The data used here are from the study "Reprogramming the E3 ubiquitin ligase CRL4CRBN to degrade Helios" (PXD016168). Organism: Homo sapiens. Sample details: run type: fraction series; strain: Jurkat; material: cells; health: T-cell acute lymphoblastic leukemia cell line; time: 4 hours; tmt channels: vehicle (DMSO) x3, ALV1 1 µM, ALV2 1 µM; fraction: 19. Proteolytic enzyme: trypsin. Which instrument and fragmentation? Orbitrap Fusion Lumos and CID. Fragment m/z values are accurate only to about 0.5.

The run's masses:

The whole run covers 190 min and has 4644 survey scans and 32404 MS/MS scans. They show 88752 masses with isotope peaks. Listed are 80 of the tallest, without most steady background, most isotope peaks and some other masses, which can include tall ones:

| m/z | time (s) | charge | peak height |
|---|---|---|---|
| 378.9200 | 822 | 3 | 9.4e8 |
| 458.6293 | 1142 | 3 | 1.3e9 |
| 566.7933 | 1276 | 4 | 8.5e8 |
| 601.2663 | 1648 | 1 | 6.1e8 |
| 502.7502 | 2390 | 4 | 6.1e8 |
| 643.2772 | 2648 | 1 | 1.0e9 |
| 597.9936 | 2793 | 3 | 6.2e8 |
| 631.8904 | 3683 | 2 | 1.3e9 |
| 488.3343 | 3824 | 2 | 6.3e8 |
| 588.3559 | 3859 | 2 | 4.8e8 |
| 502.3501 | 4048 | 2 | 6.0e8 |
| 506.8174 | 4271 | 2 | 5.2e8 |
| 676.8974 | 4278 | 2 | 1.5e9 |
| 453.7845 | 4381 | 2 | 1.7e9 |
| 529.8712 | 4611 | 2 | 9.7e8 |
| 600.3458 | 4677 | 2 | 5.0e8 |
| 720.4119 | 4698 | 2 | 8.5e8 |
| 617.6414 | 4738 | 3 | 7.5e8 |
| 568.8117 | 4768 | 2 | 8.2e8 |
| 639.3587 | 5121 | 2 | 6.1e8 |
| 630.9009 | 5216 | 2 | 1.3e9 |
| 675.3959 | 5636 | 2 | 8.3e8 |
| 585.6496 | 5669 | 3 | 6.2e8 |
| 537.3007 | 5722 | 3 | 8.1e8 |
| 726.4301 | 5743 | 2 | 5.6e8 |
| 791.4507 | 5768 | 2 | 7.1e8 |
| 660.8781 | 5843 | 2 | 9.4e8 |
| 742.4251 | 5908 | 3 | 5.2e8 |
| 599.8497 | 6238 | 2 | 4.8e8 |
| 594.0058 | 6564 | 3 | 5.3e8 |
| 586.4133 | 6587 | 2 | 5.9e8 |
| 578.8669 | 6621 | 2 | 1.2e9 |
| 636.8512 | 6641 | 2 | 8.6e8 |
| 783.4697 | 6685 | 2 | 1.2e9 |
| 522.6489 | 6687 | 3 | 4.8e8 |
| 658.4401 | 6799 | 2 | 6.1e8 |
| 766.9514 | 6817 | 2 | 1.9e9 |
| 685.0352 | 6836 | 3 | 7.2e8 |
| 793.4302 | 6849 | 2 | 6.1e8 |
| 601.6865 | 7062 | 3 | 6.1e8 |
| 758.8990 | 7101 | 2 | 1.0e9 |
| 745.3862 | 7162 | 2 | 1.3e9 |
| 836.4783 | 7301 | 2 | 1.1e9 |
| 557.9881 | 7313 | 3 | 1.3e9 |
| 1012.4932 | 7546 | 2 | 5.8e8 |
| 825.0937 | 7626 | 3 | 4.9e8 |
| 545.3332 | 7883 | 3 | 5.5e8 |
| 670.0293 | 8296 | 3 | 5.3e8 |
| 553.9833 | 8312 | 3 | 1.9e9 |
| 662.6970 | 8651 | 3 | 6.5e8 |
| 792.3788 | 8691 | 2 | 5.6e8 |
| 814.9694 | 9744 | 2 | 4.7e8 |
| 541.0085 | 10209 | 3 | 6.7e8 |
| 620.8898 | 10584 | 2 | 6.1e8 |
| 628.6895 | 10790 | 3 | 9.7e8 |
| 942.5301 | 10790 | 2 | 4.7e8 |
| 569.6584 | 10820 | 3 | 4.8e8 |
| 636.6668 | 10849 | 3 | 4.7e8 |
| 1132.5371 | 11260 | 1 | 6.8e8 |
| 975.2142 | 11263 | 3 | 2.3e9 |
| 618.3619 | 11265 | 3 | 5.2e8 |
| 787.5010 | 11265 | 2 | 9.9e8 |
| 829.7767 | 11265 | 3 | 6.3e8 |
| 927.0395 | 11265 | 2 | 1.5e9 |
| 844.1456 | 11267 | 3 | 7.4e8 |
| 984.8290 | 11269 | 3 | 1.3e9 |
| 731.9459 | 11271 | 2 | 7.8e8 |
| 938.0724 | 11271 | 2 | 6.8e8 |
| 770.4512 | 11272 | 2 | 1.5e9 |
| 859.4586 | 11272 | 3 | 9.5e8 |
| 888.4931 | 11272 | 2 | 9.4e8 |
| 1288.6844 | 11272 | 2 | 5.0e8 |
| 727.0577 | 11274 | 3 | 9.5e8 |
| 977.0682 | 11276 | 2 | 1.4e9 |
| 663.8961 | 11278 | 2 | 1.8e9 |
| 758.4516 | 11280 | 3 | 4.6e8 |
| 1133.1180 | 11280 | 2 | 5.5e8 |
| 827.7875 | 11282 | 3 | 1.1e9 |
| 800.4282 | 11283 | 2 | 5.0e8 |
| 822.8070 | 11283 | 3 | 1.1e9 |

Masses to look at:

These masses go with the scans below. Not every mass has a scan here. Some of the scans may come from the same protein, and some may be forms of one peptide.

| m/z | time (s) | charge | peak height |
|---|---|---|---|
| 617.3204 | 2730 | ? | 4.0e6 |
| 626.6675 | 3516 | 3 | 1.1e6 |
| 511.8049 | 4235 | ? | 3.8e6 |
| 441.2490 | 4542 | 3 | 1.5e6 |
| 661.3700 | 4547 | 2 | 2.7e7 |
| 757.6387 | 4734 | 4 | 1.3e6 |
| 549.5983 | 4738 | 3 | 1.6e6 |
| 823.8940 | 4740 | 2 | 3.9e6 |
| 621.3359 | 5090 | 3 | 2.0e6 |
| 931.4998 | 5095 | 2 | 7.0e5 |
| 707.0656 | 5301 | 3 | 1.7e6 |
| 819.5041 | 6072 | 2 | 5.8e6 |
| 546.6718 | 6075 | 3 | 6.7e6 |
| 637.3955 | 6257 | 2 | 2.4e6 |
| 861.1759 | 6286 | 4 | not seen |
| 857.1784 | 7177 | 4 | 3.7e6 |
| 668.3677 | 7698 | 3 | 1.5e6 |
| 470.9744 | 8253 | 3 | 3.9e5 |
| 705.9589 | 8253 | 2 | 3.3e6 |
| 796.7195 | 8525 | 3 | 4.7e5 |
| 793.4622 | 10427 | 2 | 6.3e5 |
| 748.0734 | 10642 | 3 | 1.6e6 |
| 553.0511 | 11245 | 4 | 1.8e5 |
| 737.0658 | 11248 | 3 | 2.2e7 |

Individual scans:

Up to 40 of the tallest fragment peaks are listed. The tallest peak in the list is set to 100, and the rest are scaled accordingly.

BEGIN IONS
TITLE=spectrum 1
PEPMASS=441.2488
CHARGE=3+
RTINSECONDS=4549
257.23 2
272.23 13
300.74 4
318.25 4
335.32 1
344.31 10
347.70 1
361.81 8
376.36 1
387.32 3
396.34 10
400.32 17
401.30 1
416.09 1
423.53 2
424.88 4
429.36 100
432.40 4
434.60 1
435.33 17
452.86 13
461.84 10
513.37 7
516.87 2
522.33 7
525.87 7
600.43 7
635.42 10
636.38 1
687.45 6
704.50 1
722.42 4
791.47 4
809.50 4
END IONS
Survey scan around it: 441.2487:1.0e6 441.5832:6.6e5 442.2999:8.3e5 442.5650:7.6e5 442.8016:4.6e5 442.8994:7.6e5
Sequence: [TMT6plex]-EYLSSLQPR
Confidence: almost certain, 99%
Not ruled out: none found
From: THO complex subunit 5 (THOC5, Q13769)
Labelled peaks:
y3 400.32
parent-18^3+ 435.33
y2 272.23
b6-18^2+ 452.86
b5-18^2+ 396.34
b3 635.42
b6^2+ 461.84
y6^2+ 344.31
b4^2+ 361.81
y5 600.43
b2 522.33
b7^2+ 525.87
y4 513.37
y6 687.45
b5 809.50
b5-18 791.47
y5^2+ 300.74
b4 722.42
b3^2+ 318.25
b3 isotope 636.38
y3 isotope 401.30

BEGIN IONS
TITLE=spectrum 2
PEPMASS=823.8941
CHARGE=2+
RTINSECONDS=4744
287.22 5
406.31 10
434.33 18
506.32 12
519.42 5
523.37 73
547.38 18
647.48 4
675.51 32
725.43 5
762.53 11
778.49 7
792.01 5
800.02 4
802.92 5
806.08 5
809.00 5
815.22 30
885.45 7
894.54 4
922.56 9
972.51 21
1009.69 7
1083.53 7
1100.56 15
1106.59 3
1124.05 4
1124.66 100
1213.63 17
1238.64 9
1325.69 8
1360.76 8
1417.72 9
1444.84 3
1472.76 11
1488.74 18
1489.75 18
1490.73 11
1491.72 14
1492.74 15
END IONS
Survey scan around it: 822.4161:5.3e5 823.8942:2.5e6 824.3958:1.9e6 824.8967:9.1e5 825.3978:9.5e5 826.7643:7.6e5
Sequence: [TMT6plex]-GFLQSC[Carbamidomethyl]SDNSFR
Confidence: almost certain, 99%
Not ruled out: none found
From: BH3-interacting domain death agonist (BID, P55957)
Labelled peaks:
b8 1124.66
y4 523.37
b4 675.51
parent-18^2+ 815.22
y8 972.51
b3 547.38
b2 434.33
y10 1213.63
y9 1100.56
y4-17 506.32
b5 762.53
b11 1472.76
a2 406.31
b6 922.56
b9 1238.64
b10 1325.69
y11 1360.76
y9-17 1083.53
y7 885.45
b7 1009.69
a3 519.42
b1 287.22
y6 725.43
a6 894.54
a4 647.48
a11 1444.84
b8-18 1106.59

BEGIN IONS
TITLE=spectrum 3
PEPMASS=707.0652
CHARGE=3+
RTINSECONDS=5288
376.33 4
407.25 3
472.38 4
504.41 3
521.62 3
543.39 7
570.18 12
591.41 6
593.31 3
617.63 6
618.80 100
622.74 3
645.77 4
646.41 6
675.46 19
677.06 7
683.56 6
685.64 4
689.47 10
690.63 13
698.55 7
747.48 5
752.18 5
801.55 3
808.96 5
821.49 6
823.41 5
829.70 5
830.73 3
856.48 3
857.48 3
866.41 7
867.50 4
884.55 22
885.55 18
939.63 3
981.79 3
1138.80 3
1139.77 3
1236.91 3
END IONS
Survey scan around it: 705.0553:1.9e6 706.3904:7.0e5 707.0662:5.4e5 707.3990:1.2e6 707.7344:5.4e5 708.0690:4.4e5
Sequence: [TMT6plex]-EDATTHPPPDLVLQK[TMT6plex]
Confidence: almost certain, 99%
Not ruled out: none found
From: Protein unc-13 homolog B (UNC13B, O14795)
Labelled peaks:
y9^2+ 618.80
b6 884.55
y8^2+ 570.18
y4-18 698.55
b4 646.41
y3 617.63
b5 747.48
y5 829.70
b12^2+ 752.18
y1 376.33
y2 504.41
y8 1138.80
y5 isotope 830.73
y7^2+ 521.62

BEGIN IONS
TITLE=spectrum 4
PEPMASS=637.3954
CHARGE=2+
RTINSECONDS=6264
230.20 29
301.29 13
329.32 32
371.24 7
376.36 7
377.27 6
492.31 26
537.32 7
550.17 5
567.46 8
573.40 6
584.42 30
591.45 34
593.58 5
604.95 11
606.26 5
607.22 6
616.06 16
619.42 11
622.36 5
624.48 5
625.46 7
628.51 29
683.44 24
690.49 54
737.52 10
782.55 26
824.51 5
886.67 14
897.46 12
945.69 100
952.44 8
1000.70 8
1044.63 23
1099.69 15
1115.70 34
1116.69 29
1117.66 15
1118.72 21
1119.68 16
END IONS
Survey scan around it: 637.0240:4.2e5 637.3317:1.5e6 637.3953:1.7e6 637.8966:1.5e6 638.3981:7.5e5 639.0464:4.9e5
Sequence: [TMT6plex]-VYVVPVGGVR
Confidence: almost certain, 99%
Not ruled out: none found
From: Actin maturation protease (ACTMAP, Q5BKX5)
Labelled peaks:
y9 945.69
b4 690.49
b3 591.45
b1 329.32
y6 584.42
parent-18^2+ 628.51
b2 492.31
y8 782.55
y7 683.44
b9 1099.69
b6 886.67
a1 301.29
y6-17 567.46
b8 1000.70
y4-17 371.24
b3-18 573.40

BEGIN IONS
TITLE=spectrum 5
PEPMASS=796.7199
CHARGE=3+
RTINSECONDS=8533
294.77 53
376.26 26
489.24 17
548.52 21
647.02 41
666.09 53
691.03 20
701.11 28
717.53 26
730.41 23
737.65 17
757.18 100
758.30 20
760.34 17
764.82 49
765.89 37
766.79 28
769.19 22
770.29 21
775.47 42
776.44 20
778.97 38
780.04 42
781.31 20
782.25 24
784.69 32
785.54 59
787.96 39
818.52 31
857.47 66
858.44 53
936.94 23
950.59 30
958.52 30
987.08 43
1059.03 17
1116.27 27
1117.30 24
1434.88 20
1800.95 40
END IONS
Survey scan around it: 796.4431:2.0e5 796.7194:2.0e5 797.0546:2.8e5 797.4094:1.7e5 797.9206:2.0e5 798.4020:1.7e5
Sequence: [TMT6plex]-WGPTFPSSYAGFSADC[Carbamidomethyl]RPR
Confidence: highly likely, 90%
Not ruled out: none found
From: Coiled-coil domain-containing protein 34 (CCDC34, Q96HJ3)
Labelled peaks:
y14^2+ 785.54
y4^2+ 294.77
b12^2+ 764.82
y18^2+ 987.08
b15 1800.95
b5 818.52
y17^2+ 958.52
b11^2+ 691.03
y13^2+ 737.65
b17^2+ 1059.03

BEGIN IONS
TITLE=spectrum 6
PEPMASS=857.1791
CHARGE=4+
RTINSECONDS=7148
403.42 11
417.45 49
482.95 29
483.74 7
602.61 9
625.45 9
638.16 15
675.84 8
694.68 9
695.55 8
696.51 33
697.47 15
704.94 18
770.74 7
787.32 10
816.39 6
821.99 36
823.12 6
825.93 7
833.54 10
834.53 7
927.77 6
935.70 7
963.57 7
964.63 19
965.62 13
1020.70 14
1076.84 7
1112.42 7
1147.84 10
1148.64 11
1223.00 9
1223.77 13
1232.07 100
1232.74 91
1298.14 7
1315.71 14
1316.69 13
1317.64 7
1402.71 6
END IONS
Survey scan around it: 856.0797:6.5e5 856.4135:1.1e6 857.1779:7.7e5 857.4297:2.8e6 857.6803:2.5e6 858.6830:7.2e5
Sequence: [TMT6plex]-PNLAAHMPAAALNAAGSVHSPSTSMATSSQYR
Confidence: highly likely, 90%
Not ruled out: none found
From: Cyclin-dependent kinase 2-associated protein 1 (CDK2AP1, O14519)
Labelled peaks:
y25^2+ 1232.07
b6^2+ 417.45
b5 696.51
b7^2+ 482.95
b7 964.63
b5 isotope 697.47
b11^2+ 638.16
y12 1315.71
y12 isotope 1316.69
b7 isotope 965.62
b6 833.54
b14^2+ 787.32
y23^2+ 1147.84
b10^2+ 602.61
b4 625.45
b12^2+ 694.68
y21^2+ 1076.84
y22^2+ 1112.42
y18^2+ 927.77
y13 1402.71

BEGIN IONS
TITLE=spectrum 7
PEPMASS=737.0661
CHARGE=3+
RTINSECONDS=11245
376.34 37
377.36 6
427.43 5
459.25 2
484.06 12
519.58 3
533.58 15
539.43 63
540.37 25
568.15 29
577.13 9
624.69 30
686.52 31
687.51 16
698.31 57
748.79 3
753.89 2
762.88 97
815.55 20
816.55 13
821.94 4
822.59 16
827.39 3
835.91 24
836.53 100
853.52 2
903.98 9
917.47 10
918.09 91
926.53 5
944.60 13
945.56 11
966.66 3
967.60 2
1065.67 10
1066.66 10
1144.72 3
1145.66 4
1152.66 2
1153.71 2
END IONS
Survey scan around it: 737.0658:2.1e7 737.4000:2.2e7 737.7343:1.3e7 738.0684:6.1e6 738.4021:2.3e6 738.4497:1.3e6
Sequence: [TMT6plex]-HEEIDLVSLEEFYK[TMT6plex]
Confidence: almost certain, 99%
Not ruled out: none found
From: THO complex subunit 5 (THOC5, Q13769)
Labelled peaks:
b11^2+ 762.88
y2 539.43
b10^2+ 698.31
y1 376.34
y3 686.52
b9-18^2+ 624.69
b8-18^2+ 568.15
y2 isotope 540.37
b12^2+ 835.91
y4 815.55
y3 isotope 687.51
b7^2+ 533.58
y4 isotope 816.55
y5 944.60
b6^2+ 484.06
b7 1065.67
b13^2+ 917.47
b8^2+ 577.13
y1 isotope 377.36
y5-18 926.53
b5^2+ 427.43
y7 1144.72
b6 966.66
b5 853.52
b8 1152.66

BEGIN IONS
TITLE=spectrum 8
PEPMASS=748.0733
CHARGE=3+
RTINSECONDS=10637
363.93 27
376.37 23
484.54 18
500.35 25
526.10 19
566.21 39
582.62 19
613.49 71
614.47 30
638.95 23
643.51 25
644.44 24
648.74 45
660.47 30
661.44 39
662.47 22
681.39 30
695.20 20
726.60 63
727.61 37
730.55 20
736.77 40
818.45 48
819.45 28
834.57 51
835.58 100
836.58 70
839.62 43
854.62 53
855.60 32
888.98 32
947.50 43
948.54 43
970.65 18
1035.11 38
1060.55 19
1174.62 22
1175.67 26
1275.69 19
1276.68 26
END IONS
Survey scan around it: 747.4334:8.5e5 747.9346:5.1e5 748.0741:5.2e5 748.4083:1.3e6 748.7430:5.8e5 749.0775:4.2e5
Sequence: [TMT6plex]-AAQLLQLTNLEHDVYER
Confidence: almost certain, 99%
Not ruled out: none found
From: Histone deacetylase complex subunit SAP130 (SAP130, Q9H0E3)
Labelled peaks:
b4 613.49
b5 726.60
b6 854.62
y6 818.45
b10^2+ 648.74
y7 947.50
y4 566.21
b5 isotope 727.61
b14^2+ 888.98
b6 isotope 855.60
y5 681.39
b4 isotope 614.47
y6 isotope 819.45
b5^2+ 363.93
b3 500.35
y9 1174.62
y11^2+ 695.20
y10 1275.69
y8 1060.55
b8-18^2+ 526.10
b7^2+ 484.54

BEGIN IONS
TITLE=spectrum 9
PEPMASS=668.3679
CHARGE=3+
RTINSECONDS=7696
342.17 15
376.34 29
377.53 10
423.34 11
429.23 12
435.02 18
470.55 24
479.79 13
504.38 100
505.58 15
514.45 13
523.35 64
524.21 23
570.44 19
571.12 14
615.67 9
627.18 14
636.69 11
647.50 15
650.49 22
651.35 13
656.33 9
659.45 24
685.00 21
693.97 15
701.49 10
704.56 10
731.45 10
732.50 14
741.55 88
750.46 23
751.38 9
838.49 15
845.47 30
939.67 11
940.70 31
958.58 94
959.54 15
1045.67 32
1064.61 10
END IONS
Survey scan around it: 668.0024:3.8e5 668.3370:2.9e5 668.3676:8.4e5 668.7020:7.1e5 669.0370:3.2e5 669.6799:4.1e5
Sequence: [TMT6plex]-ENVC[Carbamidomethyl]LLPDESIQK[TMT6plex]
Confidence: almost certain, 99%
Not ruled out: none found
From: S phase cyclin A-associated protein in the endoplasmic reticulum (SCAPER, Q9BY12)
Labelled peaks:
y2 504.38
b6 958.58
b11-18^2+ 741.55
y7^2+ 523.35
y7 1045.67
b5 845.47
y1 376.34
b11^2+ 750.46
b9^2+ 650.49
b10-18^2+ 685.00
b6 isotope 959.54
b10^2+ 693.97
b4 732.50
y7-18^2+ 514.45
b6^2+ 479.79
y9^2+ 636.69
y1 isotope 377.53
y4 704.56

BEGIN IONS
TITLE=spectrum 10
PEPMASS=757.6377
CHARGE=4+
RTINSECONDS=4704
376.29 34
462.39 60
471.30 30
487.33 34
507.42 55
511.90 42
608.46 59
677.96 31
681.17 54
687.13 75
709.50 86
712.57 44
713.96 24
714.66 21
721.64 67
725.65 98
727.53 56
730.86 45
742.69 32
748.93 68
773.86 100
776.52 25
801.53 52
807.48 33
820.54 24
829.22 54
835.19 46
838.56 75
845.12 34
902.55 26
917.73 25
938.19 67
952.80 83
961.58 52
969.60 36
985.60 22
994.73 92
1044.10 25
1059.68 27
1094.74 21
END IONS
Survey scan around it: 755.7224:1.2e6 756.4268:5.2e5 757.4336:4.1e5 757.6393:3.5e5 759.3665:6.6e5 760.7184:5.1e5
Sequence: [TMT6plex]-EQPQQTVIADHSLSASHMETTMK[TMT6plex]
Confidence: almost certain, 99%
Not ruled out: none found
From: THO complex subunit 5 (THOC5, Q13769)
Labelled peaks:
y16^2+ 994.73
y4 709.50
y5 838.56
y15^2+ 938.19
y3 608.46
y2 507.42
b16^2+ 961.58
b4 712.57
y6 969.60
y1 376.29
b2 487.33
y13^2+ 845.12
b6^2+ 471.30
y14^2+ 902.55
y12^2+ 776.52
y17^2+ 1044.10
y5-18 820.54
y16-18^2+ 985.60
y18^2+ 1094.74

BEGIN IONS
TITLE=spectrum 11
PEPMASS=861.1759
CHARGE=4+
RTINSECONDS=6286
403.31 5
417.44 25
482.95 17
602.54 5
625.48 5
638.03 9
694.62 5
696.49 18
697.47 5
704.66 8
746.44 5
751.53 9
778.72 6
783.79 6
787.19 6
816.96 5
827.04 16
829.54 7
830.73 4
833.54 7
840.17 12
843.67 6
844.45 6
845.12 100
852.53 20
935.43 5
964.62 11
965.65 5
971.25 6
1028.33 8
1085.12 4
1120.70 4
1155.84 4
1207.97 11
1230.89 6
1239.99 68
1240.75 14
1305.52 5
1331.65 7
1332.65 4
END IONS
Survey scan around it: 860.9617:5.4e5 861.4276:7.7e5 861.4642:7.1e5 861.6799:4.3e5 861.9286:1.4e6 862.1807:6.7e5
Compared with scan 6, the neutral mass is about 15.99 Da heavier. Shared peaks include scan 6's b6, b6^2+, b7, b7^2+, b10^2+, b11^2+, b12^2+ and b14^2+. Shifted by that mass, divided by the ion's charge: that scan's y12 to 1331.65, y23^2+ to 1155.84, y25^2+ to 1239.99.
Sequence: [TMT6plex]-PNLAAHMPAAALNAAGSVHSPSTSM[Oxidation]ATSSQYR
Confidence: highly likely, 90%
Not ruled out: none found
From: Cyclin-dependent kinase 2-associated protein 1 (CDK2AP1, O14519)
Labelled peaks:
y25^2+ 1239.99
b6^2+ 417.44
b5 696.49
b7^2+ 482.95
y25^3+ 827.04
b7 964.62
b11^2+ 638.03
b13^2+ 751.53
y12 1331.65
b6 833.54
b14^2+ 787.19
y19^2+ 971.25
b4 625.48
b5 isotope 697.47
b7 isotope 965.65
b10^2+ 602.54
b12^2+ 694.62
y12 isotope 1332.65
y23^2+ 1155.84

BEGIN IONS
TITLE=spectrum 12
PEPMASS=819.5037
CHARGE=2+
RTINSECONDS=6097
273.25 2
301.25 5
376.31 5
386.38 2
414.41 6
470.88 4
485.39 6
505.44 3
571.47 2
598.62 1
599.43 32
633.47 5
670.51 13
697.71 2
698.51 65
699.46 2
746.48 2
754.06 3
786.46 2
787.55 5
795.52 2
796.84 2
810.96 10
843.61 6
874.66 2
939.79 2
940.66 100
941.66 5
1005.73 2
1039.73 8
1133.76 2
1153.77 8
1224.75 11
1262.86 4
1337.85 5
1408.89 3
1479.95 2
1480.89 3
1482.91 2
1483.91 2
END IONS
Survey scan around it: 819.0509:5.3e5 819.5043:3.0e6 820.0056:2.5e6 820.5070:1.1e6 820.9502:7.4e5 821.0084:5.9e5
Sequence: [TMT6plex]-AIANVPPIQEK[TMT6plex]
Confidence: almost certain, 99%
Not ruled out: none found
From: Crooked neck-like protein 1 (CRNKL1, Q9BZJ0)
Labelled peaks:
y6 940.66
b5 698.51
b4 599.43
a5 670.51
y9 1224.75
y8 1153.77
y7 1039.73
b2 414.41
b3 485.39
y5 843.61
y3 633.47
y10 1337.85
y1 376.31
y6 isotope 941.66
b1 301.25
y6^2+ 470.88
b10 1262.86
y2 505.44
b8 1005.73
b5 isotope 699.46
b7-18 874.66
y4 746.48
b9 1133.76
a4 571.47
b6 795.52
a1 273.25
a2 386.38

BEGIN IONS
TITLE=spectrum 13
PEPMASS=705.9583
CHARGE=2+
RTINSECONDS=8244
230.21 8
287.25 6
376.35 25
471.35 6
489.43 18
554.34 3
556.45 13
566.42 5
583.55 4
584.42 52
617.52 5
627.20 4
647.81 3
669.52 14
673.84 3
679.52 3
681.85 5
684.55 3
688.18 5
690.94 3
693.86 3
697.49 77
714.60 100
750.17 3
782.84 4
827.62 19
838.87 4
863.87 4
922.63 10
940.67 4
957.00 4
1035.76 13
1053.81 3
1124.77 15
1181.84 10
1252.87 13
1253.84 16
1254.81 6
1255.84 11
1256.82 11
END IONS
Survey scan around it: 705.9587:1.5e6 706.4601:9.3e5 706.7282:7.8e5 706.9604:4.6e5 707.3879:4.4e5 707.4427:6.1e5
Sequence: [TMT6plex]-GPSLIPQIK[TMT6plex]
Confidence: almost certain, 99%
Not ruled out: none found
From: Enhancer of polycomb homolog 2 (EPC2, Q52LR7)
Labelled peaks:
y4 714.60
b4 584.42
y1 376.35
y5 827.62
y2 489.43
y8 1124.77
a5 669.52
a4 556.45
b8 1035.76
b7 922.63
b3 471.35
b1 287.25
y3 617.52
b4-18 566.42
y6 940.67
b5-18 679.52

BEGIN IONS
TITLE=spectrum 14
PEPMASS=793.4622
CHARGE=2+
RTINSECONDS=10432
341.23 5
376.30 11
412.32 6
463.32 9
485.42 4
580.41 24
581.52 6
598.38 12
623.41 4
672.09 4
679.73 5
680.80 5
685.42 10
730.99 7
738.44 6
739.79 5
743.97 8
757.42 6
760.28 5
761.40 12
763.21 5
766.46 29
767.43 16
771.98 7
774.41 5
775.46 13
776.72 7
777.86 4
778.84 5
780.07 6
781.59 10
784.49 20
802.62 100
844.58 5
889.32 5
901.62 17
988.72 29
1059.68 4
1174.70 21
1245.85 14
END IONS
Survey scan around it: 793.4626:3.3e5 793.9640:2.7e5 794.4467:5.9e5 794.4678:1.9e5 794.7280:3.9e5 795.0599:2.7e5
Sequence: NLIAWSVPLESK[TMT6plex]
Confidence: almost certain, 99%
Not ruled out: none found
From: S phase cyclin A-associated protein in the endoplasmic reticulum (SCAPER, Q9BY12)
Labelled peaks:
y5 802.62
b7-18 766.46
y7 988.72
b5-18 580.41
y8 1174.70
y6 901.62
y9 1245.85
b5 598.38
y1 376.30
b6 685.42
y2 463.32
b4 412.32
b5-18 isotope 581.52
b3 341.23
y9^2+ 623.41

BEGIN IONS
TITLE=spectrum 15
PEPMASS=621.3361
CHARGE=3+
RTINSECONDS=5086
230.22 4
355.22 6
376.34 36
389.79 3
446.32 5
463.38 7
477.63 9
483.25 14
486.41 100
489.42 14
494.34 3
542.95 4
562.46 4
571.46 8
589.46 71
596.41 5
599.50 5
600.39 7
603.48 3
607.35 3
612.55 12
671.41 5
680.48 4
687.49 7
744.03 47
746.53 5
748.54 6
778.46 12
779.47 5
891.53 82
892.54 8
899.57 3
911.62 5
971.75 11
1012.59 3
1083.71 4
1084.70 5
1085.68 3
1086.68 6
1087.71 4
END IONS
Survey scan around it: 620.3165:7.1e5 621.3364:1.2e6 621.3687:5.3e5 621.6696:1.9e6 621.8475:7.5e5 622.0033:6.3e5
Sequence: [TMT6plex]-C[Carbamidomethyl]MQEIPQEQIK[TMT6plex]
Confidence: almost certain, 99%
Not ruled out: none found
From: Mixed lineage kinase domain-like protein (MLKL, Q8NB16)
Labelled peaks:
y6^2+ 486.41
b5 891.53
b10^2+ 744.03
y1 376.34
y2 489.42
b4 778.46
y6 971.75
y6-18^2+ 477.63
b5 isotope 892.54
b9^2+ 687.49
b4 isotope 779.47
y7 1084.70
y3-18 599.50
y9^2+ 671.41
y4 746.53
b5^2+ 446.32
y7^2+ 542.95
y7 isotope 1085.68
y8^2+ 607.35

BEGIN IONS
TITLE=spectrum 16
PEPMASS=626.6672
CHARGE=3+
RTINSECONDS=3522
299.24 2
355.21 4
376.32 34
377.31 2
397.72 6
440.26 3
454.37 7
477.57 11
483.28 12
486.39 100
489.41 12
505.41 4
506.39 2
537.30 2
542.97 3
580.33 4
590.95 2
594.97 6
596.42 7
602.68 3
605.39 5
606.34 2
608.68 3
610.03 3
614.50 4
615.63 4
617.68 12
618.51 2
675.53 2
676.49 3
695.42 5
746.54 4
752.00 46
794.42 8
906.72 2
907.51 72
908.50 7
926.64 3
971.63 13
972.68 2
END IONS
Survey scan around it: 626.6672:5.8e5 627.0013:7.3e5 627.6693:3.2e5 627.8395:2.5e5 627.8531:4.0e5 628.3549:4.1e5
Compared with scan 15, this peptide measures about 15.99 Da heavier. Shared peaks include scan 15's y1, y2, y4, y6, y6^2+ and y7^2+. Moved by the same mass, divided by the ion's charge: scan 15's b4 to 794.42, b5 to 907.51, b5^2+ to 454.37, b9^2+ to 695.42, b10^2+ to 752.00.
Sequence: [TMT6plex]-C[Carbamidomethyl]M[Oxidation]QEIPQEQIK[TMT6plex]
Confidence: almost certain, 99%
Not ruled out: none found
From: Mixed lineage kinase domain-like protein (MLKL, Q8NB16)
Labelled peaks:
y6^2+ 486.39
b5 907.51
b10^2+ 752.00
y1 376.32
y6 971.63
y2 489.41
y3 617.68
y6-18^2+ 477.57
b4 794.42
b5^2+ 454.37
b5 isotope 908.50
b9^2+ 695.42
y4 746.54
y7^2+ 542.97
y1 isotope 377.31
y3 isotope 618.51
y6 isotope 972.68
b2 537.30

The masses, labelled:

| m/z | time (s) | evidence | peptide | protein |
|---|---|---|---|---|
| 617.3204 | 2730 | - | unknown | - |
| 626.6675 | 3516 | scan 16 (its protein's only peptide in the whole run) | [TMT6plex]-C[Carbamidomethyl]M[Oxidation]QEIPQEQIK[TMT6plex] | MLKL (rests on one peptide) |
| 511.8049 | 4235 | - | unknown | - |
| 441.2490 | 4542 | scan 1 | [TMT6plex]-EYLSSLQPR | THOC5 |
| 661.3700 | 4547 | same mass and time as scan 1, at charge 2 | [TMT6plex]-EYLSSLQPR | THOC5 |
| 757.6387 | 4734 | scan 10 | [TMT6plex]-EQPQQTVIADHSLSASHMETTMK[TMT6plex] | THOC5 |
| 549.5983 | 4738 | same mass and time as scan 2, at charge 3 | [TMT6plex]-GFLQSC[Carbamidomethyl]SDNSFR | BID |
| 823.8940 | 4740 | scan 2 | [TMT6plex]-GFLQSC[Carbamidomethyl]SDNSFR | BID |
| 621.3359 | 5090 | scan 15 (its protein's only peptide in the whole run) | [TMT6plex]-C[Carbamidomethyl]MQEIPQEQIK[TMT6plex] | MLKL (rests on one peptide) |
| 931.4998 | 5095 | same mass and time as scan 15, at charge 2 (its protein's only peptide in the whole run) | [TMT6plex]-C[Carbamidomethyl]MQEIPQEQIK[TMT6plex] | MLKL (rests on one peptide) |
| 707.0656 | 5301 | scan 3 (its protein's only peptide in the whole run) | [TMT6plex]-EDATTHPPPDLVLQK[TMT6plex] | UNC13B (rests on one peptide) |
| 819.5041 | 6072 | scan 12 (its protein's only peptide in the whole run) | [TMT6plex]-AIANVPPIQEK[TMT6plex] | CRNKL1 (rests on one peptide) |
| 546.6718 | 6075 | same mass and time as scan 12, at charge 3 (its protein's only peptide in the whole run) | [TMT6plex]-AIANVPPIQEK[TMT6plex] | CRNKL1 (rests on one peptide) |
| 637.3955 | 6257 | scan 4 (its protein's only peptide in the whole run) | [TMT6plex]-VYVVPVGGVR | ACTMAP (rests on one peptide) |
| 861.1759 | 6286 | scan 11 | [TMT6plex]-PNLAAHMPAAALNAAGSVHSPSTSM[Oxidation]ATSSQYR | CDK2AP1 |
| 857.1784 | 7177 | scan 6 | [TMT6plex]-PNLAAHMPAAALNAAGSVHSPSTSMATSSQYR | CDK2AP1 |
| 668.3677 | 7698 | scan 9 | [TMT6plex]-ENVC[Carbamidomethyl]LLPDESIQK[TMT6plex] | SCAPER |
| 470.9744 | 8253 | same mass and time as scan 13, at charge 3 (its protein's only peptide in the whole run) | [TMT6plex]-GPSLIPQIK[TMT6plex] | EPC2 (rests on one peptide) |
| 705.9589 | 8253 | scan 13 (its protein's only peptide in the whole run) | [TMT6plex]-GPSLIPQIK[TMT6plex] | EPC2 (rests on one peptide) |
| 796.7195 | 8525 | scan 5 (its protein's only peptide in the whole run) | [TMT6plex]-WGPTFPSSYAGFSADC[Carbamidomethyl]RPR | CCDC34 (rests on one peptide) |
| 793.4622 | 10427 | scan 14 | NLIAWSVPLESK[TMT6plex] | SCAPER |
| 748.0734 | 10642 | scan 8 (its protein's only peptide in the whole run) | [TMT6plex]-AAQLLQLTNLEHDVYER | SAP130 (rests on one peptide) |
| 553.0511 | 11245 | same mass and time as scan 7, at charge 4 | [TMT6plex]-HEEIDLVSLEEFYK[TMT6plex] | THOC5 |
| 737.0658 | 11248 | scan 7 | [TMT6plex]-HEEIDLVSLEEFYK[TMT6plex] | THOC5 |

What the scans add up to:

- Scans 1, 7 and 10: 3 peptides of THO complex subunit 5 (THOC5, Q13769). These scans cover residues 154-167, 224-232 and 455-477 of its 683 residues.
- Scans 9 and 14: 2 peptides of S phase cyclin A-associated protein in the endoplasmic reticulum (SCAPER, Q9BY12). These scans cover residues 27-38 and 301-313 of its 1400 residues.